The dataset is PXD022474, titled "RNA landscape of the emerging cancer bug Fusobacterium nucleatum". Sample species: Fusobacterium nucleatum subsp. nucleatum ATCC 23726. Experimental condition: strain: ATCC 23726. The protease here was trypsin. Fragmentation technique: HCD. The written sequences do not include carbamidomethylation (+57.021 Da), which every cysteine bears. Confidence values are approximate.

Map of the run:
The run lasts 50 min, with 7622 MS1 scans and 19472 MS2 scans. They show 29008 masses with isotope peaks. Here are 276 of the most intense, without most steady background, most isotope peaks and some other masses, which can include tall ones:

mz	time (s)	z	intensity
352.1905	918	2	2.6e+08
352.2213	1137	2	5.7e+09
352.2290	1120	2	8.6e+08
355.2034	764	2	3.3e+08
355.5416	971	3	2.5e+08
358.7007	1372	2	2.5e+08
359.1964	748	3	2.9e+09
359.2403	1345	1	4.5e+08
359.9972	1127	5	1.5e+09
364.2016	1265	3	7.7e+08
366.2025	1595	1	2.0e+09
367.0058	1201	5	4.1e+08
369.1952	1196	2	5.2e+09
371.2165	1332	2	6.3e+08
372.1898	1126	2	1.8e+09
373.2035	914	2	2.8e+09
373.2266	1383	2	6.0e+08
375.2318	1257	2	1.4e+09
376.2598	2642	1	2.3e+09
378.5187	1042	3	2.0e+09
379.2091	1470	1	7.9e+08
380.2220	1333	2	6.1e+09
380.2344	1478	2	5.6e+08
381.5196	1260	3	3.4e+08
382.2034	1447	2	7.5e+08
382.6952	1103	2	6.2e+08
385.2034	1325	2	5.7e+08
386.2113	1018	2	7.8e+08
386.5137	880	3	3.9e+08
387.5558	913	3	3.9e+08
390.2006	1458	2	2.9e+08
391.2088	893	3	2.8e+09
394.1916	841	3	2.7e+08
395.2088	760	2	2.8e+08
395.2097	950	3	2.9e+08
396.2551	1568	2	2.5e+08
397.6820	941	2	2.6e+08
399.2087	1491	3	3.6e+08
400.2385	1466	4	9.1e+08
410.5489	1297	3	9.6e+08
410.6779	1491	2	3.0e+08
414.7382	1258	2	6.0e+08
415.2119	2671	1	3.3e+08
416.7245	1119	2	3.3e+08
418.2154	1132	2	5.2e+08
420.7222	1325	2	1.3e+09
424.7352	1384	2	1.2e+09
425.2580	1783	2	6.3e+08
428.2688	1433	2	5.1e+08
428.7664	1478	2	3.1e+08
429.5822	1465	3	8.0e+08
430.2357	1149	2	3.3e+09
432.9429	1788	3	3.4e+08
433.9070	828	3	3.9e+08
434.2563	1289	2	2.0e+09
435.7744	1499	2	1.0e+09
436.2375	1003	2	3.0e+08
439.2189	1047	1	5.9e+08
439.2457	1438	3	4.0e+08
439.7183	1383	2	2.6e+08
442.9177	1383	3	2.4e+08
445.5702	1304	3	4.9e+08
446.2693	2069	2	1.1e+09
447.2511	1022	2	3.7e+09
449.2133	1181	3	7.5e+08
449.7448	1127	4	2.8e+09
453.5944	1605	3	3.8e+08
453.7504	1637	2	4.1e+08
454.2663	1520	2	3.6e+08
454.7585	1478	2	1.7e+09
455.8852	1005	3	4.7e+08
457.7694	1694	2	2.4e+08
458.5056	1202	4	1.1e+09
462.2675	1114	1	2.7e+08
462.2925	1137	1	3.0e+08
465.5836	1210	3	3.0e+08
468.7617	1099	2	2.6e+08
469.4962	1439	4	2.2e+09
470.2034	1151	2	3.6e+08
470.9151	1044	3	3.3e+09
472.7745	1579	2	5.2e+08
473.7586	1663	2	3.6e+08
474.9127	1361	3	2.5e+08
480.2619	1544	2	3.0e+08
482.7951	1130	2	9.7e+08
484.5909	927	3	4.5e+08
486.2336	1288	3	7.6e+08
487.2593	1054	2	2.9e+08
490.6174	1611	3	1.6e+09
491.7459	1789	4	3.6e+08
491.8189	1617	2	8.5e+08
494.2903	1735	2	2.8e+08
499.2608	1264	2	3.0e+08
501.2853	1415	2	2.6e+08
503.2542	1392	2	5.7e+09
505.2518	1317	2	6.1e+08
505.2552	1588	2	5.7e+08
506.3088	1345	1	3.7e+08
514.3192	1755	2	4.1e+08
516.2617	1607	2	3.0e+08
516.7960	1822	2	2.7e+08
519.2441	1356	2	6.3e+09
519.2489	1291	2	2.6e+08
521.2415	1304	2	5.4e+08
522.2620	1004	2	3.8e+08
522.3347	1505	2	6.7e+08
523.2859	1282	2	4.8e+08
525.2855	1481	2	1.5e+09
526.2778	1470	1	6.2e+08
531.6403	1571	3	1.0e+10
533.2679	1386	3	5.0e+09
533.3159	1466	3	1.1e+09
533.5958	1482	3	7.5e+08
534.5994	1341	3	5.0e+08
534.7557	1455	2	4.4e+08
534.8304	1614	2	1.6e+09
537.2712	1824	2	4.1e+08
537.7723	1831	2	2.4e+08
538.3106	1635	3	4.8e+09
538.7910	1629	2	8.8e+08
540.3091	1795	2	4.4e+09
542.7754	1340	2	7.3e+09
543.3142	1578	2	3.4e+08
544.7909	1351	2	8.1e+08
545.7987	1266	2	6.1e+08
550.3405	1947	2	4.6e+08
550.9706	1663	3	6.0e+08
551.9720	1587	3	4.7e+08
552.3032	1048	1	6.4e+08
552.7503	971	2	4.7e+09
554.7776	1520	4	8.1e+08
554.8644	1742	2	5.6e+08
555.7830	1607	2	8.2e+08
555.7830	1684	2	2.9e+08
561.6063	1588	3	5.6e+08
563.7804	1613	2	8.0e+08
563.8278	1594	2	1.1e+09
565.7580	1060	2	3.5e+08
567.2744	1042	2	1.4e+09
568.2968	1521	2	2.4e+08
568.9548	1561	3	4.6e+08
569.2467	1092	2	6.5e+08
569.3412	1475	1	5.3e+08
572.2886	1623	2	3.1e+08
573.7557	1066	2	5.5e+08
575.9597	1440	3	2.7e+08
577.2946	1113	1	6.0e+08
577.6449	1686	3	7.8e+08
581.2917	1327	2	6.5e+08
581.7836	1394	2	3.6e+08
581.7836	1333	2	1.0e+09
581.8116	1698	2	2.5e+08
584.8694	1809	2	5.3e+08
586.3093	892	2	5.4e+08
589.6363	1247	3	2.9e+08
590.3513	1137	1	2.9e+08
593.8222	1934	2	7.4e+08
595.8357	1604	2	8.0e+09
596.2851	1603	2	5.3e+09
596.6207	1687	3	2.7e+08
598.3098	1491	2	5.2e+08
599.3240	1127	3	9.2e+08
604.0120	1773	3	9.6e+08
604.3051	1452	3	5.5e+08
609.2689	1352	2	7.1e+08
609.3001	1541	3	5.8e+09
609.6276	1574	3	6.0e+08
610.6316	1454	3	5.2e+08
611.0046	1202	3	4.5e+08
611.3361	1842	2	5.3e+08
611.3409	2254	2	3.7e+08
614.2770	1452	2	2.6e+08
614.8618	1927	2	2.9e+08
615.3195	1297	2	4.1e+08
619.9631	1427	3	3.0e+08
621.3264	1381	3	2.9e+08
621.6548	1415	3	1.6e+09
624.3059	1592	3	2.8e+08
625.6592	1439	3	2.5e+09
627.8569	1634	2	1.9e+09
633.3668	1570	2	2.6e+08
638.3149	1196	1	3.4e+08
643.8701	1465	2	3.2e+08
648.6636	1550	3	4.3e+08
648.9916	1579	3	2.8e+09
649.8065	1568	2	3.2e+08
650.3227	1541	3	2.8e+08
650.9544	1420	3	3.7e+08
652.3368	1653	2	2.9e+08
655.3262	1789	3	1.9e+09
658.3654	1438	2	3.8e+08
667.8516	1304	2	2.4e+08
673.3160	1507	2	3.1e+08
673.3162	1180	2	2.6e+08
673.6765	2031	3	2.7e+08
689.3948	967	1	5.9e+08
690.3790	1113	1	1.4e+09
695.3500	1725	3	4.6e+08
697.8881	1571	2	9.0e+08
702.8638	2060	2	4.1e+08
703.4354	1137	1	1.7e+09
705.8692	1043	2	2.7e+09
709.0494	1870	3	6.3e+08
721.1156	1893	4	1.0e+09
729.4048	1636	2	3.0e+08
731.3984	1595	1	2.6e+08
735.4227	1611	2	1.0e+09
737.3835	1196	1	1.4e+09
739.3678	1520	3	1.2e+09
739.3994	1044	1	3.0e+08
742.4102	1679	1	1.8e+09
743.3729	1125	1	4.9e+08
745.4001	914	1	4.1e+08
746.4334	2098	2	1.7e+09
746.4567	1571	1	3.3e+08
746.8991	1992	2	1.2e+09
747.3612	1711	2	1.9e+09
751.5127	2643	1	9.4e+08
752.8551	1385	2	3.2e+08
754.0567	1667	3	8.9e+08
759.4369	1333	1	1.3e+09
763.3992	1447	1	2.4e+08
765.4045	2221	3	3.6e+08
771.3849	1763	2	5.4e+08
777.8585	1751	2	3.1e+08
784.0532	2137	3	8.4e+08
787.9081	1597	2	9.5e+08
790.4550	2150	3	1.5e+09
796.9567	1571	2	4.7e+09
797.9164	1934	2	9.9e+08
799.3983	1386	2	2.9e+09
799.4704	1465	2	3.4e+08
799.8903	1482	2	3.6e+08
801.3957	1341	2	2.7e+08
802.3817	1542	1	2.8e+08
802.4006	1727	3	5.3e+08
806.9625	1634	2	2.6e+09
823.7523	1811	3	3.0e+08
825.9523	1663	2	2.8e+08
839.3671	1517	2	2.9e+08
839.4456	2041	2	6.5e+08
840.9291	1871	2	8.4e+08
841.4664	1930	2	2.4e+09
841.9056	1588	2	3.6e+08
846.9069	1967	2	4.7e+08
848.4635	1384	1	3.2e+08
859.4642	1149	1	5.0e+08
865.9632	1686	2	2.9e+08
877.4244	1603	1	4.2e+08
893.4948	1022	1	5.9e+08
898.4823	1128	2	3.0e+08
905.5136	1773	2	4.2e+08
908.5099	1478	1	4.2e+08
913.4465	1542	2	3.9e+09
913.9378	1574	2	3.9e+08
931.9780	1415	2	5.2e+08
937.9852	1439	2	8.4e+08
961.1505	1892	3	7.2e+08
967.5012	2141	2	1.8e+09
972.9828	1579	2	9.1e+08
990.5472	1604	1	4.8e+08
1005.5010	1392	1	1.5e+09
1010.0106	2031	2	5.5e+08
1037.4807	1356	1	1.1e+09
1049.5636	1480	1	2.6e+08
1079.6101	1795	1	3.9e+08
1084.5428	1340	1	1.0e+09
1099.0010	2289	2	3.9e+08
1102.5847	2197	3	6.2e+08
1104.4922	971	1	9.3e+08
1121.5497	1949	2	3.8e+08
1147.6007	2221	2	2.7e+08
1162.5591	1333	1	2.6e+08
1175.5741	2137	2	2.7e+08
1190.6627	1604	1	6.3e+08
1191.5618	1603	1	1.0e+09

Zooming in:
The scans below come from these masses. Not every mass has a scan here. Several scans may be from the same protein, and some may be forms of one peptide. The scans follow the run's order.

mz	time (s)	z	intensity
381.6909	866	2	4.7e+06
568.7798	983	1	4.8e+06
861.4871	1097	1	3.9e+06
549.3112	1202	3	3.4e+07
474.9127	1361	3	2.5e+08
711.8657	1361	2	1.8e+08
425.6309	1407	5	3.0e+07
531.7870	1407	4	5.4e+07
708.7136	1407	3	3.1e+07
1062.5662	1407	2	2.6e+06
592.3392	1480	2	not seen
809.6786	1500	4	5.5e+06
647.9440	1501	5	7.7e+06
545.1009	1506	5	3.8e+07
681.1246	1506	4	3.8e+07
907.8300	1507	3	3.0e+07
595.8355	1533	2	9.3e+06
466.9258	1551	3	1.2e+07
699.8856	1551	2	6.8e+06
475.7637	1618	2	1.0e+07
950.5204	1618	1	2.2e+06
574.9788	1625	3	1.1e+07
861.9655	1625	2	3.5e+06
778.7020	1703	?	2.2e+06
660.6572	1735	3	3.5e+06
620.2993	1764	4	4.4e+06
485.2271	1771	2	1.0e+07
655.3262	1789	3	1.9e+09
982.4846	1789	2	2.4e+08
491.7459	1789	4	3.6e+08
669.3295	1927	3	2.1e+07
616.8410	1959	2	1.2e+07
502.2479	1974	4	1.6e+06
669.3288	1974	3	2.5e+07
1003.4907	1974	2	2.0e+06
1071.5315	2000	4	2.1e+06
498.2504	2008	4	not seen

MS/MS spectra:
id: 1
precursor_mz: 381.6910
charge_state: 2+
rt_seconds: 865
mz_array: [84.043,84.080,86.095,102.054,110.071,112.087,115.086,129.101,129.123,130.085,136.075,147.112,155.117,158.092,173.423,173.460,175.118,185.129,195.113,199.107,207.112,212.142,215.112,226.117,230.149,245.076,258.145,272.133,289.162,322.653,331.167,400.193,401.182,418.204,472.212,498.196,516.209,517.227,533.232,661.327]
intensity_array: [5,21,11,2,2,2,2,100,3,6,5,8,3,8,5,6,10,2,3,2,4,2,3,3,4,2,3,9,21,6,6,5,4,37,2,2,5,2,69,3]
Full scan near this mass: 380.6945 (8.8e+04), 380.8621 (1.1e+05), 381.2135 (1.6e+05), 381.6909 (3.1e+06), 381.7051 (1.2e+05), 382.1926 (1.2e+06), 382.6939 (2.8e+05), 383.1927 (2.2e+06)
Assignments: y1 at 175.118 | y3 at 289.162 | y4 at 418.204 | y5 at 533.232 | y6 at 661.327 | y6^2 at 331.167 | b2 at 230.149 | y1-17 at 158.092 | y2-17 at 215.112 | y3-17 at 272.133 | y4-18 at 400.193 | y4-17 at 401.182 | y5-17 at 516.209 | y6-17^2 at 322.653 | b2-18 at 212.142 | int. DE at 245.076 | imm. E-18 at 84.043 | imm. K-17 at 84.080 | imm. E at 102.054 | imm. R-17 at 112.087
Best match: TKDEGGR, probability 0.99

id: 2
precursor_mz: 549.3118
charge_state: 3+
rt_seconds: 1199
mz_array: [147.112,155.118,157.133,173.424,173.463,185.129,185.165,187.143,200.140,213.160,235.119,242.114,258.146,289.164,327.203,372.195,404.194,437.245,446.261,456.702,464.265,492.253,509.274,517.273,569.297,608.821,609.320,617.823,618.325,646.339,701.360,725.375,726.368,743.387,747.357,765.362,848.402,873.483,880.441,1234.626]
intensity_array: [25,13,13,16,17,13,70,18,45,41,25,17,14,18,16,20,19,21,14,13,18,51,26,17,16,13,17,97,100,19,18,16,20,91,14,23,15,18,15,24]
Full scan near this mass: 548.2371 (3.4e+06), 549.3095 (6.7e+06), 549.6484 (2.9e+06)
Assignments: y1 at 147.112 | y4 at 509.274 | y5 at 646.339 | y6 at 743.387 | y6^2 at 372.195 | y7 at 880.441 | y10^2 at 569.297 | y11 at 1234.626 | y11^2 at 617.823 | b2 at 213.160 | b7^2 at 327.203 | y4-17 at 492.253 | y6-18 at 725.375 | y6-17 at 726.368 | y11-18^2 at 608.821 | a2 at 185.165 | int. LA-28 at 157.133 | int. LA at 185.129 | int. AK at 200.140 | int. HP at 235.119 | int. PGS at 242.114 | int. GSI at 258.146 | y11-18^2 iso1 at 609.320 | y11^2 iso1 at 618.325
Best match: VLAKPGSIHPHTNFK, probability 0.99

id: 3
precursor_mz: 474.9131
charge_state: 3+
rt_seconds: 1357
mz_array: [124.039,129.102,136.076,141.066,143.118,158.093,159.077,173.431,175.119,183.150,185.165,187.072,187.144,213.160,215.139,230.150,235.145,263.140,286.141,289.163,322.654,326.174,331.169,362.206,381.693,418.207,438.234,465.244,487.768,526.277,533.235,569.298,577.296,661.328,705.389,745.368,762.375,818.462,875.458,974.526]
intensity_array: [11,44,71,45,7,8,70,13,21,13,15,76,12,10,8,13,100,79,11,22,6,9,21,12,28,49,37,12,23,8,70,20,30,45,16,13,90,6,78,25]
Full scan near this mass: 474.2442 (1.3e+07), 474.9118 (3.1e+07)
Compared with scan 1, this peptide measures about 660.35 Da heavier. Shared peaks include that scan's y1, y3, y4, y5, y6 and y6^2.
Assignments: y1 at 175.119 | y3 at 289.163 | y4 at 418.207 | y5 at 533.235 | y6 at 661.328 | y6^2 at 331.169 | y7 at 762.375 | y7^2 at 381.693 | y8 at 875.458 | y8^2 at 438.234 | y9 at 974.526 | y9^2 at 487.768 | y10^2 at 569.298 | b2 at 187.072 | b3 at 286.141 | y1-17 at 158.093 | y6-17^2 at 322.654 | a2 at 159.077 | int. VL-28 at 185.165 | int. LT-28 at 187.144 | int. VL at 213.160 | int. LT at 215.139 | int. TK at 230.150 | int. VY-28 at 235.145 | int. VY at 263.140 | int. VYV at 362.206 | imm. Y at 136.076
Best match: GEVYVLTKDEGGR, probability 0.99

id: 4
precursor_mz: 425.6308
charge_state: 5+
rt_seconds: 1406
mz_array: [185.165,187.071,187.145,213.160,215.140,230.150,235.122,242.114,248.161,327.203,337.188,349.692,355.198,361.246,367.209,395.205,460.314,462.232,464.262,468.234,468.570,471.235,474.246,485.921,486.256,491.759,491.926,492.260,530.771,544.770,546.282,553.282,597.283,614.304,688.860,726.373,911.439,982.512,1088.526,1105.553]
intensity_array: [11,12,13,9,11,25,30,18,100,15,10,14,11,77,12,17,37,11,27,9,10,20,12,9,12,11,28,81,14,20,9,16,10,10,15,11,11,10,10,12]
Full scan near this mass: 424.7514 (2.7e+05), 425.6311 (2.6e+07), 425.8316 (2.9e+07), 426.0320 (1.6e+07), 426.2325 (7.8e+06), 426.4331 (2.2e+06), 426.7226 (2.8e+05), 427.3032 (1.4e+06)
Assignments: y2 at 248.161 | y3 at 361.246 | y4 at 460.314 | b3 at 242.114 | b4 at 355.198 | b5 at 492.260 | b7 at 726.373 | b9^2 at 471.235 | b10 at 1088.526 | b10^2 at 544.770 | b13^3 at 468.234 | y2-18 at 230.150 | b4-18 at 337.188 | b5-18 at 474.246 | b9-18^2 at 462.232 | a4 at 327.203 | a5 at 464.262 | int. VL-28 at 185.165 | int. GE at 187.071 | int. LT-28 at 187.145 | int. VL at 213.160 | int. LT at 215.140 | int. HP at 235.122 | int. GSIH at 395.205 | int. PHTNF at 597.283 | b13^3 iso1 at 468.570
Best match: PGSIHPHTNFKGEVYVLTK, probability 0.99

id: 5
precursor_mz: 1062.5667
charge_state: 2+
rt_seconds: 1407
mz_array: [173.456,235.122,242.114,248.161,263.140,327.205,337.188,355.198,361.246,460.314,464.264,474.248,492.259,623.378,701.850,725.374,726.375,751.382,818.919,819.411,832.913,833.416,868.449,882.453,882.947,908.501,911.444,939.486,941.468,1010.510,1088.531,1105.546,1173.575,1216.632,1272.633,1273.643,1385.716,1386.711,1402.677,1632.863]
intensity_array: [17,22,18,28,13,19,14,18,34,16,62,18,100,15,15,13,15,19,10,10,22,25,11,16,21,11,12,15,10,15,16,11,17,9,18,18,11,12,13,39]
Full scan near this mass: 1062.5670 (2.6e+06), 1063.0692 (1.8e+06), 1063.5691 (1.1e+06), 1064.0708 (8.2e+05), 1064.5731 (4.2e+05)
The same neutral mass as scan 4, in a different charge state and at about the same time. Shared peaks include scan 4's b3, b4, b5, b7, b10, y2, y3 and y4.
Assignments: y2 at 248.161 | y3 at 361.246 | y4 at 460.314 | y5 at 623.378 | y8 at 908.501 | y14 at 1632.863 | b3 at 242.114 | b4 at 355.198 | b5 at 492.259 | b7 at 726.375 | b9 at 941.468 | b10 at 1088.531 | b11 at 1216.632 | b12 at 1273.643 | b13 at 1402.677 | b13^2 at 701.850 | b14^2 at 751.382 | b15^2 at 832.913 | b16^2 at 882.453 | b4-18 at 337.188 | b5-18 at 474.248 | a4 at 327.205 | a5 at 464.264 | int. VY at 263.140 | int. PHTNFK at 725.374 | b15^2 iso1 at 833.416 | b16^2 iso1 at 882.947
Best match: PGSIHPHTNFKGEVYVLTK, probability 0.99

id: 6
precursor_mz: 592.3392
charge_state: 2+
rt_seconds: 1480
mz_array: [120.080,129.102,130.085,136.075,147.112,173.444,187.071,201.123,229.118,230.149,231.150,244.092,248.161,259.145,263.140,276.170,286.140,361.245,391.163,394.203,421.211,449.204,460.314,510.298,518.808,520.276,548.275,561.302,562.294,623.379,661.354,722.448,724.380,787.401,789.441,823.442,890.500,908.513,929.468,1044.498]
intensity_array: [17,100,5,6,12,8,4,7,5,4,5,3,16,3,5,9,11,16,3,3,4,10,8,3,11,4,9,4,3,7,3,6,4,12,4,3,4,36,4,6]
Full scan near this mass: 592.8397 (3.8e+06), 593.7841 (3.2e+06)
Relative to scan 4, the neutral mass is about 940.45 Da lighter. Recurring here: scan 4's y2, y3 and y4.
Assignments: y1 at 147.112 | y2 at 248.161 | y3 at 361.245 | y4 at 460.314 | y5 at 623.379 | y6 at 722.448 | y8 at 908.513 | y9^2 at 518.808 | b2 at 276.170 | b5 at 561.302 | b6 at 724.380 | b7 at 823.442 | y1-18 at 129.102 | y1-17 at 130.085 | y2-18 at 230.149 | y8-18 at 890.500 | y9-17^2 at 510.298 | b2-17 at 259.145 | int. GE at 187.071 | int. EV-28 at 201.123 | int. EV at 229.118 | int. VY at 263.140 | int. GEV at 286.140 | int. GEVY at 449.204 | imm. F at 120.080 | imm. Y at 136.075
Best match: FKGEVYVLTK, probability 0.99

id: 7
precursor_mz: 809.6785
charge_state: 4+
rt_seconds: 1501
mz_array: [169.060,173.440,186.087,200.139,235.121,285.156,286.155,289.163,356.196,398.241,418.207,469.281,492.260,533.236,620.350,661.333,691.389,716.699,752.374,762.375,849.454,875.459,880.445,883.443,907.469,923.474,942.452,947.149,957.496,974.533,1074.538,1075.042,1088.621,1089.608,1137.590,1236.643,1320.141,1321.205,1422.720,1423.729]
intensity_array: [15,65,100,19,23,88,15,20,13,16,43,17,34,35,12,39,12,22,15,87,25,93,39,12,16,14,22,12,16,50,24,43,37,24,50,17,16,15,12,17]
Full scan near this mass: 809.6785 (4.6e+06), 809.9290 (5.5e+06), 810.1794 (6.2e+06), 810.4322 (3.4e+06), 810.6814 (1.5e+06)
Relative to scan 3, the neutral mass is about 1812.97 Da heavier. Shared peaks include that scan's y3, y4, y5, y6, y7, y8 and y9.
Assignments: y3 at 289.163 | y4 at 418.207 | y5 at 533.236 | y6 at 661.333 | y7 at 762.375 | y8 at 875.459 | y9 at 974.533 | y10 at 1137.590 | y11 at 1236.643 | y13 at 1422.720 | y15^2 at 849.454 | y17^2 at 957.496 | y19^2 at 1074.538 | y19^3 at 716.699 | y24^2 at 1320.141 | y24^3 at 880.445 | b2 at 186.087 | b3 at 285.156 | b4 at 398.241 | b5 at 469.281 | b11 at 1088.621 | b2-17 at 169.060 | int. AK at 200.139 | int. HP at 235.121 | int. PGSIH at 492.260 | y19^2 iso1 at 1075.042 | y13 iso1 at 1423.729
Best match: GQVLAKPGSIHPHTN[+0.9840]FKGEVYVLTKDEGGR, probability 0.95

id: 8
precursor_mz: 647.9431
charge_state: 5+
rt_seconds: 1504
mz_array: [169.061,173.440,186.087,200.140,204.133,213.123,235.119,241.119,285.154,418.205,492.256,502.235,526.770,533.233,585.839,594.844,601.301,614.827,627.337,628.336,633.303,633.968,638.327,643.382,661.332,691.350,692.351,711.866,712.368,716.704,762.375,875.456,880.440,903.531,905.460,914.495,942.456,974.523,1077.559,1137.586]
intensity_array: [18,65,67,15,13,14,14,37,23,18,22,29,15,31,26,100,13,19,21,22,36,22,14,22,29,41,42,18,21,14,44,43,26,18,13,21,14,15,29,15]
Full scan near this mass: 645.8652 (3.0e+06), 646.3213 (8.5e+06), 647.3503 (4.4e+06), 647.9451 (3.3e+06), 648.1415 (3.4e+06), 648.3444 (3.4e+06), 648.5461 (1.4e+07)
The same neutral mass as scan 7, at another charge and at about the same time. Shared peaks include that scan's y5, y6, y7, y8, y9, y10, y19^3 and y24^3.
Assignments: y4 at 418.205 | y5 at 533.233 | y6 at 661.332 | y7 at 762.375 | y8 at 875.456 | y9 at 974.523 | y10 at 1137.586 | y13^2 at 711.866 | y19^3 at 716.704 | y24^3 at 880.440 | b2 at 186.087 | b3 at 285.154 | b2-17 at 169.061 | int. PGSIH at 492.256 | y13^2 iso1 at 712.368
Best match: GQVLAKPGSIHPHTN[+0.9840]FKGEVYVLTKDEGGR, probability 0.70

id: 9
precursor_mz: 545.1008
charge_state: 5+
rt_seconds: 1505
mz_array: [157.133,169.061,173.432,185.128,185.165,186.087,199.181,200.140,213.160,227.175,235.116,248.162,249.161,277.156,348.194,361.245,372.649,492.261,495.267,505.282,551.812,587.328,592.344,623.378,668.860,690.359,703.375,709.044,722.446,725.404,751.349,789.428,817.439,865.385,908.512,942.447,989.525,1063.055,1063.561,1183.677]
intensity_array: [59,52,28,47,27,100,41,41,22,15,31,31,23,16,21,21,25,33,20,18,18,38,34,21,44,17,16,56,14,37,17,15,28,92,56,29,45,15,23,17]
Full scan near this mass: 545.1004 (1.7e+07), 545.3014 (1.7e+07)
Relative to scan 7, the neutral mass is about 514.22 Da lighter. Recurring here: scan 7's b2. Shifted by that mass, divided by the ion's charge: that scan's y7 to 248.162 (y2 here), y8 to 361.245 (y3 here), y10 to 623.378 (y5 here), y13 to 908.512 (y8 here), y15^2 to 592.344 (y10^2 here).
Assignments: y2 at 248.162 | y3 at 361.245 | y5 at 623.378 | y6 at 722.446 | y8 at 908.512 | y10 at 1183.677 | y10^2 at 592.344 | y14^2 at 817.439 | y19^2 at 1063.055 | y19^3 at 709.044 | b2 at 186.087 | b2-17 at 169.061 | int. PGSIH at 492.261 | y19^2 iso1 at 1063.561
Best match: GQVLAKPGSIHPHTN[+0.9840]FKGEVYVLTK, probability 0.85

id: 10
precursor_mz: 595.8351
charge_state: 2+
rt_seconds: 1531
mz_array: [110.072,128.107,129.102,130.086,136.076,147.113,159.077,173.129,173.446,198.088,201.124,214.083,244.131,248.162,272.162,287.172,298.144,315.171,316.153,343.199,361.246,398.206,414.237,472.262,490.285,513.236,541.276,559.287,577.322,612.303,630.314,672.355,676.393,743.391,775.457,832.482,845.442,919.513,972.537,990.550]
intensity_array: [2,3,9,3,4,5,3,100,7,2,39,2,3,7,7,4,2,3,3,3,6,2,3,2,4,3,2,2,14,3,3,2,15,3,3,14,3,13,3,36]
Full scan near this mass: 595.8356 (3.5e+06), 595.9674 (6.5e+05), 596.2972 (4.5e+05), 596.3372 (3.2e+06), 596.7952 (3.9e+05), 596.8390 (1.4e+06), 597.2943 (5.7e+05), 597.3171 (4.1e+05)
Assignments: y1 at 147.113 | y2 at 248.162 | y3 at 361.246 | y4 at 490.285 | y5 at 577.322 | y6 at 676.393 | y7 at 775.457 | y8 at 832.482 | y9 at 919.513 | y10 at 990.550 | b2 at 201.124 | b3 at 272.162 | y1-18 at 129.102 | y1-17 at 130.086 | y10-18 at 972.537 | b5-18 at 398.206 | a2 at 173.129 | int. AS at 159.077 | int. SGV at 244.131 | int. VSE at 316.153 | int. SGVV at 343.199
Best match: TVASGVVSEITK, probability 0.99

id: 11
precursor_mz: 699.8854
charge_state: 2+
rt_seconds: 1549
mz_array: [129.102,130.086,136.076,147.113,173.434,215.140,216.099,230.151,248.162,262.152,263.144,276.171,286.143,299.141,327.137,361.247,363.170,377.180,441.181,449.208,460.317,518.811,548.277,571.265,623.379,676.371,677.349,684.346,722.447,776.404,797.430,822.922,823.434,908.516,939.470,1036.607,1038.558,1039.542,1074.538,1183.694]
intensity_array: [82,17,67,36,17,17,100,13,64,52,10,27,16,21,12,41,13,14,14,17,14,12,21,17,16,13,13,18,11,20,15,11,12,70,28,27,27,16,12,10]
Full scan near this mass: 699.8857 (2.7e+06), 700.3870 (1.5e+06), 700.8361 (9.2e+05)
Compared with scan 6, this peptide measures about 215.09 Da heavier. The peaks in common include scan 6's y1, y2, y3, y4, y5, y6, y8 and y9^2. Moved by the same mass: that scan's b5 to 776.404 (b7 here), b6 to 939.470 (b8 here).
Assignments: y1 at 147.113 | y2 at 248.162 | y3 at 361.247 | y4 at 460.317 | y5 at 623.379 | y6 at 722.447 | y8 at 908.516 | y9 at 1036.607 | y9^2 at 518.811 | y10 at 1183.694 | b2 at 216.099 | b3 at 363.170 | b5 at 548.277 | b7 at 776.404 | b8 at 939.470 | y1-18 at 129.102 | y1-17 at 130.086 | y2-18 at 230.151 | int. LT at 215.140 | int. FK at 276.171 | int. GEV at 286.143 | int. GEVY at 449.208 | imm. Y at 136.076
Best match: TNFKGEVYVLTK, probability 0.99

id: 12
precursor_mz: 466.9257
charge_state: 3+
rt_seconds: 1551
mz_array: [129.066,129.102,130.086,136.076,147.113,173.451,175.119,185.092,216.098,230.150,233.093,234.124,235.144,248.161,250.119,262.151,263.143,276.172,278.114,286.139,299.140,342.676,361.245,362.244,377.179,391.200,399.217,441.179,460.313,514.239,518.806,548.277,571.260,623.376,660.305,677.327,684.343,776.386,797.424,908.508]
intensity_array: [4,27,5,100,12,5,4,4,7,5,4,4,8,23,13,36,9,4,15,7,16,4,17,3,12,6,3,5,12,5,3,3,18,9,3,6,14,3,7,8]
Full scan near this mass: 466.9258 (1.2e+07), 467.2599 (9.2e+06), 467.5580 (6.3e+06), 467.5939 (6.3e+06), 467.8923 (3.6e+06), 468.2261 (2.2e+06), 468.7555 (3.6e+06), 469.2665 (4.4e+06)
Same neutral mass as scan 11, at another charge and at about the same time. The peaks in common include that scan's b7, y1, y2, y3, y4, y5, y8 and y9^2.
Assignments: y1 at 147.113 | y2 at 248.161 | y3 at 361.245 | y4 at 460.313 | y5 at 623.376 | y8 at 908.508 | y9^2 at 518.806 | b2 at 216.098 | b6 at 677.327 | b7 at 776.386 | y1-18 at 129.102 | y1-17 at 130.086 | y2-18 at 230.150 | b6-17 at 660.305 | int. FK at 276.172 | int. GEV at 286.139 | imm. Y at 136.076
Best match: TNFKGEVYVLTK, probability 0.99

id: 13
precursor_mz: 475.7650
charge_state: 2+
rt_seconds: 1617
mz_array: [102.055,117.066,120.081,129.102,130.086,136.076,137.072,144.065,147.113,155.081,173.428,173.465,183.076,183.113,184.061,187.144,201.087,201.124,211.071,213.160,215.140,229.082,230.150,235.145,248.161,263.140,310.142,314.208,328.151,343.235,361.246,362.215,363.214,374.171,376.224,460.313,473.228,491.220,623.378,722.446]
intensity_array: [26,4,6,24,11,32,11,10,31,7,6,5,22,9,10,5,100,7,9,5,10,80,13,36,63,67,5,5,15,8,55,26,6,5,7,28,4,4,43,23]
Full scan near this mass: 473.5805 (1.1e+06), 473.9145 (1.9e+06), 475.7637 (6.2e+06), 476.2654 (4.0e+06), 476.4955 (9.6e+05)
Against scan 6, this peptide measures about 233.15 Da lighter. Shared peaks include that scan's y1, y2, y3, y4, y5 and y6. Moved by the same mass: that scan's b5 to 328.151 (b3 here), b6 to 491.220 (b4 here).
Assignments: y1 at 147.113 | y2 at 248.161 | y3 at 361.246 | y4 at 460.313 | y5 at 623.378 | y6 at 722.446 | b2 at 229.082 | b3 at 328.151 | b4 at 491.220 | y1-18 at 129.102 | y1-17 at 130.086 | y2-18 at 230.150 | y3-18 at 343.235 | b2-18 at 211.071 | b3-18 at 310.142 | a2 at 201.087 | int. LT-28 at 187.144 | int. VL at 213.160 | int. LT at 215.140 | int. VY-28 at 235.145 | int. VY at 263.140 | int. VLT at 314.208 | int. YVL at 376.224 | imm. E at 102.055 | imm. Y at 136.076
Best match: [+42.0106]-GEVYVLTK, probability 0.85

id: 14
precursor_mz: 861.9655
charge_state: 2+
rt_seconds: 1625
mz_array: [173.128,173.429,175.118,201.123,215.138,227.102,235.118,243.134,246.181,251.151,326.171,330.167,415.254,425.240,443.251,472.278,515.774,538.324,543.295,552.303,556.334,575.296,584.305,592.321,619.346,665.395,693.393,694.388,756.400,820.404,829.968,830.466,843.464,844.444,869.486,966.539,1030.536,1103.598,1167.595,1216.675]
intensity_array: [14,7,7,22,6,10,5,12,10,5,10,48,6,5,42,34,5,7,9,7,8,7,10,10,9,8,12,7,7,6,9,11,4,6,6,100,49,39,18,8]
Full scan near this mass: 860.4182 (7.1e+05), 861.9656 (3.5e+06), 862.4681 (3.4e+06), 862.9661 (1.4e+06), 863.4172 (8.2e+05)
Assignments: y1 at 175.118 | y7 at 820.404 | y9 at 1030.536 | y9^2 at 515.774 | y10 at 1167.595 | y10^2 at 584.305 | b2 at 201.123 | b3 at 330.167 | b4 at 443.251 | b5 at 556.334 | b6 at 693.393 | y7-64 at 756.400 | y8-64 at 869.486 | y9-64 at 966.539 | y10-18^2 at 575.296 | y11-64 at 1216.675 | b4-18 at 425.240 | b5-18 at 538.324 | b10-18 at 1103.598 | b10-18^2 at 552.303 | a2 at 173.128 | a4 at 415.254 | a6 at 665.395 | precursor-64^2 at 829.968 | int. EL-28 at 215.138 | int. HP at 235.118 | int. EL at 243.134 | int. IH at 251.151 | precursor-64^2 iso1 at 830.466
Best match: TVELIHPIAM[+15.9949]EQGLR, probability 0.99

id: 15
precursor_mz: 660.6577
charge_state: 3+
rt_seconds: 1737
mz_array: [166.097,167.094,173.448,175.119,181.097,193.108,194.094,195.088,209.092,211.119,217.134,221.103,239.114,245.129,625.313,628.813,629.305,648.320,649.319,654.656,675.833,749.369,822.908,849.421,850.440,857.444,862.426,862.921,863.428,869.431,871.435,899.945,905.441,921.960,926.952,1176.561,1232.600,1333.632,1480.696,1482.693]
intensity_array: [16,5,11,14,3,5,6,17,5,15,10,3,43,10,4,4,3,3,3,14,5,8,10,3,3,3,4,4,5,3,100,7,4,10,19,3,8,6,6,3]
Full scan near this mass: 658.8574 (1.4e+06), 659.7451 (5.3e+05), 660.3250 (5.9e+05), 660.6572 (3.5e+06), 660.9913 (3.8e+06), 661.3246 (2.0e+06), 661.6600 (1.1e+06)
Assignments: y1 at 175.119 | y9^2 at 625.313 | y10^2 at 675.833 | y11^2 at 749.369 | y12^2 at 822.908 | y13^2 at 871.435 | y14^2 at 921.960 | b2 at 239.114 | y9-17 at 1232.600 | y10-17 at 1333.632 | y11-17 at 1480.696 | y13-18^2 at 862.426 | y13-17^2 at 862.921 | b2-18 at 221.103 | a2 at 211.119 | precursor-18^3 at 654.656 | int. PF-28 at 217.134 | int. PF at 245.129 | y13-17^2 iso1 at 863.428
Best match: HTPFFTGYRP[+15.9949]QFYFR, probability 0.30

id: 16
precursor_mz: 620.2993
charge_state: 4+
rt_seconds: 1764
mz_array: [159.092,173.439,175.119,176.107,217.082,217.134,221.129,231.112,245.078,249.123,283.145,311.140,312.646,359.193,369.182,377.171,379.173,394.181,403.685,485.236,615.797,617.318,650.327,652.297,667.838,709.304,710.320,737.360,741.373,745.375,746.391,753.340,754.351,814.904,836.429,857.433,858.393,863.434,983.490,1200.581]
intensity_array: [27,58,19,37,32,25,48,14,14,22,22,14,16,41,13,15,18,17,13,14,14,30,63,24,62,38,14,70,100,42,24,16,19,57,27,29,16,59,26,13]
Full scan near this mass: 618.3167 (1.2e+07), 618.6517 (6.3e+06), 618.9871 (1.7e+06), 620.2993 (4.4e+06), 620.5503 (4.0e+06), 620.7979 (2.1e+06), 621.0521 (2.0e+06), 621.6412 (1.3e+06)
Assignments: y1 at 175.119 | y6 at 857.433 | y9^2 at 617.318 | y10^2 at 667.838 | y11^2 at 741.373 | y12^2 at 814.904 | y13^2 at 863.434 | y18^3 at 745.375 | b2 at 245.078 | b7^2 at 377.171 | a2 at 217.082 | precursor-18^4 at 615.797 | int. FT-28 at 221.129 | int. FT-18 at 231.112 | int. FT at 249.123 | int. FY-28 at 283.145 | int. FY at 311.140
Best match: DEGGRHTPFFTGYRPQFYFR, probability 0.90

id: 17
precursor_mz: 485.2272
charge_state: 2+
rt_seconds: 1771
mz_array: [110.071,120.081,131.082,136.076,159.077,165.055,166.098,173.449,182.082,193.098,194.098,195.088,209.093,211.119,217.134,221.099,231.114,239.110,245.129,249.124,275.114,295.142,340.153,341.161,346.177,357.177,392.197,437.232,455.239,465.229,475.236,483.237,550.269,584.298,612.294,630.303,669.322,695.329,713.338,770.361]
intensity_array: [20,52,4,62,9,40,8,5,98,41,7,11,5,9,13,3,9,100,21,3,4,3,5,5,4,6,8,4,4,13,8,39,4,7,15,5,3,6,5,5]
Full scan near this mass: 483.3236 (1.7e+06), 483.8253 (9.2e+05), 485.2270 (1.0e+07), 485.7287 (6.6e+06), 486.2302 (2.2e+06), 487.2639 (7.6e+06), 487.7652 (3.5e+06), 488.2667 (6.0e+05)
Assignments: y1 at 182.082 | y3 at 340.153 | b2 at 239.110 | b4 at 483.237 | b5 at 630.303 | b4-18 at 465.229 | b5-18 at 612.294 | b6-18 at 713.338 | b6-18^2 at 357.177 | b7-18 at 770.361 | a2 at 211.119 | a4 at 455.239 | int. TG-28 at 131.082 | int. TG at 159.077 | int. PF-28 at 217.134 | int. FT-18 at 231.114 | int. PF at 245.129 | int. FT at 249.124 | int. FF at 295.142 | int. TPF at 346.177 | int. PFF at 392.197 | int. PFFTG at 550.269 | imm. H at 110.071 | imm. F at 120.081 | imm. Y at 136.076
Best match: HTPFFTGY, probability 0.90

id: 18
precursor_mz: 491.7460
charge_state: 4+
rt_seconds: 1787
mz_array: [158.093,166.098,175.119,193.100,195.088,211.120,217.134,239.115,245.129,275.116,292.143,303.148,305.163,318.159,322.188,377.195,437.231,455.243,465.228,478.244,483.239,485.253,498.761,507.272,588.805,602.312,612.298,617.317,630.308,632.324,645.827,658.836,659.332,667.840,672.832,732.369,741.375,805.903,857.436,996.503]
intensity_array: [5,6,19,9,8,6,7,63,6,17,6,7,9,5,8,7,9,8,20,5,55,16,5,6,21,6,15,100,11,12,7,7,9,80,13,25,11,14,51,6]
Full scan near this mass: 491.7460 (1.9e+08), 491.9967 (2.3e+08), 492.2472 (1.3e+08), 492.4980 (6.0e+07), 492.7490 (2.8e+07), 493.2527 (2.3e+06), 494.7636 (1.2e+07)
Relative to scan 16, the neutral mass is about 514.21 Da lighter. Recurring here: scan 16's y1, y6, y9^2, y10^2 and y11^2.
Assignments: y1 at 175.119 | y2 at 322.188 | y3 at 485.253 | y4 at 632.324 | y6 at 857.436 | y7^2 at 507.272 | y8^2 at 588.805 | y9^2 at 617.317 | y10^2 at 667.840 | y11^2 at 741.375 | b2 at 239.115 | b4 at 483.239 | b5 at 630.308 | y1-17 at 158.093 | y2-17 at 305.163 | y7-17 at 996.503 | y7-17^2 at 498.761 | y10-18^2 at 658.836 | y10-17^2 at 659.332 | y11-18^2 at 732.369 | y12-18^2 at 805.903 | b3-18 at 318.159 | b4-18 at 465.228 | b5-18 at 612.298 | a2 at 211.120 | a4 at 455.243 | a5 at 602.312 | int. PF-28 at 217.134 | int. PF at 245.129 | int. GYR at 377.195 | int. TGYR at 478.244
Best match: HTPFFTGYRPQFYFR, probability 0.99

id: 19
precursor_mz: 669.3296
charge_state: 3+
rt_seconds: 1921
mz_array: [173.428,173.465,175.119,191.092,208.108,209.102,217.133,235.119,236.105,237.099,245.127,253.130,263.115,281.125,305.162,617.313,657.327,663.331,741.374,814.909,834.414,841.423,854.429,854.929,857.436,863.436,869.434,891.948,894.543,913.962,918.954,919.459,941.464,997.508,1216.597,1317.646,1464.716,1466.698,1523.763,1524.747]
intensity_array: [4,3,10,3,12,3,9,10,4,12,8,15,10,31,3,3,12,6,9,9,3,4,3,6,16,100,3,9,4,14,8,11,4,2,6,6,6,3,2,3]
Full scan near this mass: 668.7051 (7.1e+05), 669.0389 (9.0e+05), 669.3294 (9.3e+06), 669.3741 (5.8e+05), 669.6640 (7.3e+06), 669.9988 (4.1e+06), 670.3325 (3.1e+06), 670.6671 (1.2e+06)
Against scan 18, this peptide measures about 42.01 Da heavier. The peaks in common include that scan's y1, y6, y9^2 and y11^2. Shifted by that mass: that scan's b2 to 281.125.
Assignments: y1 at 175.119 | y6 at 857.436 | y9^2 at 617.313 | y11^2 at 741.374 | y12^2 at 814.909 | y13^2 at 863.436 | y14^2 at 913.962 | b2 at 281.125 | y2-17 at 305.162 | y9-17 at 1216.597 | y10-17 at 1317.646 | y11-17 at 1464.716 | y13-18^2 at 854.429 | y13-17^2 at 854.929 | b2-18 at 263.115 | a2 at 253.130 | precursor-18^3 at 663.331
Best match: [+42.0106]-HTPFFTGYRPQFYFR, probability 0.85

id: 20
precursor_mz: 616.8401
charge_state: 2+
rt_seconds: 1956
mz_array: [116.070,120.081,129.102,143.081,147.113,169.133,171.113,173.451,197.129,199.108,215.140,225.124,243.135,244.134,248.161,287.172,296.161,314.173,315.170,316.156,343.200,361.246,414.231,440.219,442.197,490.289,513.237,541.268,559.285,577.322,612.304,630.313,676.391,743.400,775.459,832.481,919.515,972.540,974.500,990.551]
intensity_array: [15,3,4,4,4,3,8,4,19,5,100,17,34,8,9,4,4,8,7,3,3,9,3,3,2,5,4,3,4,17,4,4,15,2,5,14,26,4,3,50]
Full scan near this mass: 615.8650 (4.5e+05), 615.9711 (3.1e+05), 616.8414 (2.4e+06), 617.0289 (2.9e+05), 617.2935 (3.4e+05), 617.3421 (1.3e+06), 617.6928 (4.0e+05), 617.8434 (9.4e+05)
Relative to scan 10, this peptide measures about 42.01 Da heavier. Shared peaks include scan 10's y3, y4, y5, y6, y7, y8, y9 and y10. Moved by the same mass: that scan's b2 to 243.135, b3 to 314.173.
Assignments: y1 at 147.113 | y2 at 248.161 | y3 at 361.246 | y4 at 490.289 | y5 at 577.322 | y6 at 676.391 | y7 at 775.459 | y8 at 832.481 | y9 at 919.515 | y10 at 990.551 | b2 at 243.135 | b3 at 314.173 | b8 at 743.400 | y1-18 at 129.102 | y10-18 at 972.540 | b2-18 at 225.124 | b3-18 at 296.161 | b5-18 at 440.219 | a1 at 116.070 | a2 at 215.140 | int. VA at 171.113 | int. VASG at 315.170 | int. SGVV at 343.200
Best match: [+42.0106]-TVASGVVSEITK, probability 0.55

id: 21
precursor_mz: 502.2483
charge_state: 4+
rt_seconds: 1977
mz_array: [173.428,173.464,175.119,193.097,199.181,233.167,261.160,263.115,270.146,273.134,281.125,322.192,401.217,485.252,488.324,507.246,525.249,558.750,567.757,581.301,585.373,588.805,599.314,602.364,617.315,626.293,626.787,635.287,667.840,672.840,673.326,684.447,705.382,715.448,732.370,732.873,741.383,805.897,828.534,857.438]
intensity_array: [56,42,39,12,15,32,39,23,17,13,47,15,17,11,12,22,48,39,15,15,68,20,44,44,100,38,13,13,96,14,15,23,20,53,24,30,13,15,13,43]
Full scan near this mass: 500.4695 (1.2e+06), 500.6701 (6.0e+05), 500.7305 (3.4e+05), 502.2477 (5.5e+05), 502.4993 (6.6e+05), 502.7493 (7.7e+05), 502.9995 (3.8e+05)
Same neutral mass as scan 19, at another charge. The peaks in common include scan 19's b2, y1, y6, y9^2 and y11^2.
Assignments: y1 at 175.119 | y2 at 322.192 | y3 at 485.252 | y6 at 857.438 | y8^2 at 588.805 | y9^2 at 617.315 | y10^2 at 667.840 | y11^2 at 741.383 | b2 at 281.125 | b4 at 525.249 | y11-18^2 at 732.370 | y11-17^2 at 732.873 | y12-18^2 at 805.897 | b2-18 at 263.115 | b4-18 at 507.246
Best match: [+42.0106]-HTPFFTGYRPQFYFR, probability 0.85

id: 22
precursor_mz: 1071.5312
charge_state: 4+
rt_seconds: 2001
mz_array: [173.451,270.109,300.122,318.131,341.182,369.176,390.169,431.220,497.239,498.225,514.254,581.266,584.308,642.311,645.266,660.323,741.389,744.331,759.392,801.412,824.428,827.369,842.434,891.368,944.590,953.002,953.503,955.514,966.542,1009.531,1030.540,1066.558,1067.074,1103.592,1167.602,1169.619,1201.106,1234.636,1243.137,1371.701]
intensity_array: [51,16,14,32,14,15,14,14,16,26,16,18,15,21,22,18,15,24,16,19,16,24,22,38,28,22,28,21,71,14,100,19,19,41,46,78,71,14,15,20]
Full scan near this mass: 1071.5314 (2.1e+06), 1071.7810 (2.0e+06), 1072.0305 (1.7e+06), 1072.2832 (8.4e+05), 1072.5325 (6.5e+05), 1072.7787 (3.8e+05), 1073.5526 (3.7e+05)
Compared with scan 14, the neutral mass is about 2560.18 Da heavier. Shared peaks include that scan's y9, y10 and y10^2.
Assignments: y9 at 1030.540 | y10 at 1167.602 | y10^2 at 584.308 | b3 at 318.131 | b4 at 431.220 | b7 at 660.323 | b8 at 759.392 | y9-64 at 966.542 | b3-18 at 300.122 | b5-18 at 514.254 | b7-18 at 642.311 | b8-18 at 741.389 | b9-18 at 842.434 | b10-18 at 955.514 | int. PDG at 270.109 | int. PDGV at 369.176 | int. PDGVE at 498.225
Best match: TTDITGAVTLPDGVEMVMPGDN[+0.9840]ITMTVELIHPIAM[+15.9949]EQGLR, probability 0.50 or TTDITGAVTLPDGVEMVMPGDNITMTVELIHPIAM[+15.9949]EQGLR via the M+1 peak, probability 0.10

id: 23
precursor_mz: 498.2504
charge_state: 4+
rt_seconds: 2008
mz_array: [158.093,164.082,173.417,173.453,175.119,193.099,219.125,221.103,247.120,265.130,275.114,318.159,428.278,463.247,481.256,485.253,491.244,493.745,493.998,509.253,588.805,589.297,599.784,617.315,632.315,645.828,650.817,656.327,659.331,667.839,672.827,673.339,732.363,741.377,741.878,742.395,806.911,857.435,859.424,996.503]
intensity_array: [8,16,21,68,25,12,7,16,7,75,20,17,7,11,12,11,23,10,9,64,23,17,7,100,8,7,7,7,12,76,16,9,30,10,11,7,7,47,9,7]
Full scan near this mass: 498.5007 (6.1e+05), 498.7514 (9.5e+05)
Relative to scan 18, this peptide measures about 26.02 Da heavier. The peaks in common include scan 18's y1, y3, y4, y6, y8^2, y9^2, y10^2 and y11^2. Moved by the same mass: that scan's b2 to 265.130, b4 to 509.253, b5 to 656.327.
Assignments: y1 at 175.119 | y3 at 485.253 | y4 at 632.315 | y6 at 857.435 | y8^2 at 588.805 | y9^2 at 617.315 | y10^2 at 667.839 | y11^2 at 741.377 | b1 at 164.082 | b2 at 265.130 | b4 at 509.253 | b5 at 656.327 | y1-17 at 158.093 | y7-17 at 996.503 | y10-17^2 at 659.331 | y11-18^2 at 732.363 | b2-18 at 247.120 | b4-18 at 491.244 | a4 at 481.256 | precursor-18^4 at 493.745 | precursor-17^4 at 493.998 | y11^2 iso1 at 741.878
Best match: [+26.0157]-HTPFFTGYRPQFYFR, probability 0.90

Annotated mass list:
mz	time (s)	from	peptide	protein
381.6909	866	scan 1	TKDEGGR	tuf
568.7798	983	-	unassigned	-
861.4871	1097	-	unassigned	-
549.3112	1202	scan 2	VLAKPGSIHPHTNFK	tuf
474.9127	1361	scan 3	GEVYVLTKDEGGR	tuf
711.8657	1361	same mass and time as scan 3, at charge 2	GEVYVLTKDEGGR	tuf
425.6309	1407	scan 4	PGSIHPHTNFKGEVYVLTK	tuf
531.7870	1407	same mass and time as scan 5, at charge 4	PGSIHPHTNFKGEVYVLTK	tuf
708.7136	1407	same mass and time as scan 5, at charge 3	PGSIHPHTNFKGEVYVLTK	tuf
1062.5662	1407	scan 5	PGSIHPHTNFKGEVYVLTK	tuf
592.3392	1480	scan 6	FKGEVYVLTK	tuf
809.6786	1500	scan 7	GQVLAKPGSIHPHTN[+0.9840]FKGEVYVLTKDEGGR	tuf
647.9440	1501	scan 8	GQVLAKPGSIHPHTN[+0.9840]FKGEVYVLTKDEGGR (uncertain)	tuf, if the peptide is right
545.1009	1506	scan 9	GQVLAKPGSIHPHTN[+0.9840]FKGEVYVLTK	tuf
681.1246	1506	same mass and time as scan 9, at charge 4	GQVLAKPGSIHPHTN[+0.9840]FKGEVYVLTK	tuf
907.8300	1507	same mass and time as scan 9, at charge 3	GQVLAKPGSIHPHTN[+0.9840]FKGEVYVLTK	tuf
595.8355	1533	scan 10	TVASGVVSEITK	tuf
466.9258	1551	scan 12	TNFKGEVYVLTK	tuf
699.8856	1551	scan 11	TNFKGEVYVLTK	tuf
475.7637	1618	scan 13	[+42.0106]-GEVYVLTK	tuf
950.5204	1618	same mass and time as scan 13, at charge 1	[+42.0106]-GEVYVLTK	tuf
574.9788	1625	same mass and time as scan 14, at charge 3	TVELIHPIAM[+15.9949]EQGLR	tuf
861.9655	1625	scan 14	TVELIHPIAM[+15.9949]EQGLR	tuf
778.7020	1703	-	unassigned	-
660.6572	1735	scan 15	HTPFFTGYRP[+15.9949]QFYFR (only a guess)	tuf, if the peptide is right
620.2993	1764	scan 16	DEGGRHTPFFTGYRPQFYFR	tuf
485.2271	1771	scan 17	HTPFFTGY	tuf
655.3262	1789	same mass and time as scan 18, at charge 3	HTPFFTGYRPQFYFR	tuf
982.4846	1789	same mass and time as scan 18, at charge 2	HTPFFTGYRPQFYFR	tuf
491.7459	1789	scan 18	HTPFFTGYRPQFYFR	tuf
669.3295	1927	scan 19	[+42.0106]-HTPFFTGYRPQFYFR	tuf
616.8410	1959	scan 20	[+42.0106]-TVASGVVSEITK (uncertain)	tuf, if the peptide is right
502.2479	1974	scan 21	[+42.0106]-HTPFFTGYRPQFYFR	tuf
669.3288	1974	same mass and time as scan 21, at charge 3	[+42.0106]-HTPFFTGYRPQFYFR	tuf
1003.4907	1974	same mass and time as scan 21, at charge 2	[+42.0106]-HTPFFTGYRPQFYFR	tuf
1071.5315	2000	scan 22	TTDITGAVTLPDGVEMVMPGDN[+0.9840]ITMTVELIHPIAM[+15.9949]EQGLR (uncertain)	tuf, if the peptide is right
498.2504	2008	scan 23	[+26.0157]-HTPFFTGYRPQFYFR	tuf

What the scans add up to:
- Scans 1, 2, 3, 4, 5, 6, 7, 9, 10, 11, 12, 13, 14, 16, 17, 18, 19, 21 and 23: 14 peptides of Elongation factor Tu (tuf, Q8R603). These scans cover residues 290-334, 360-374 and 383-394 of its 394 residues. Scans 8, 15, 20 and 22 may belong here too.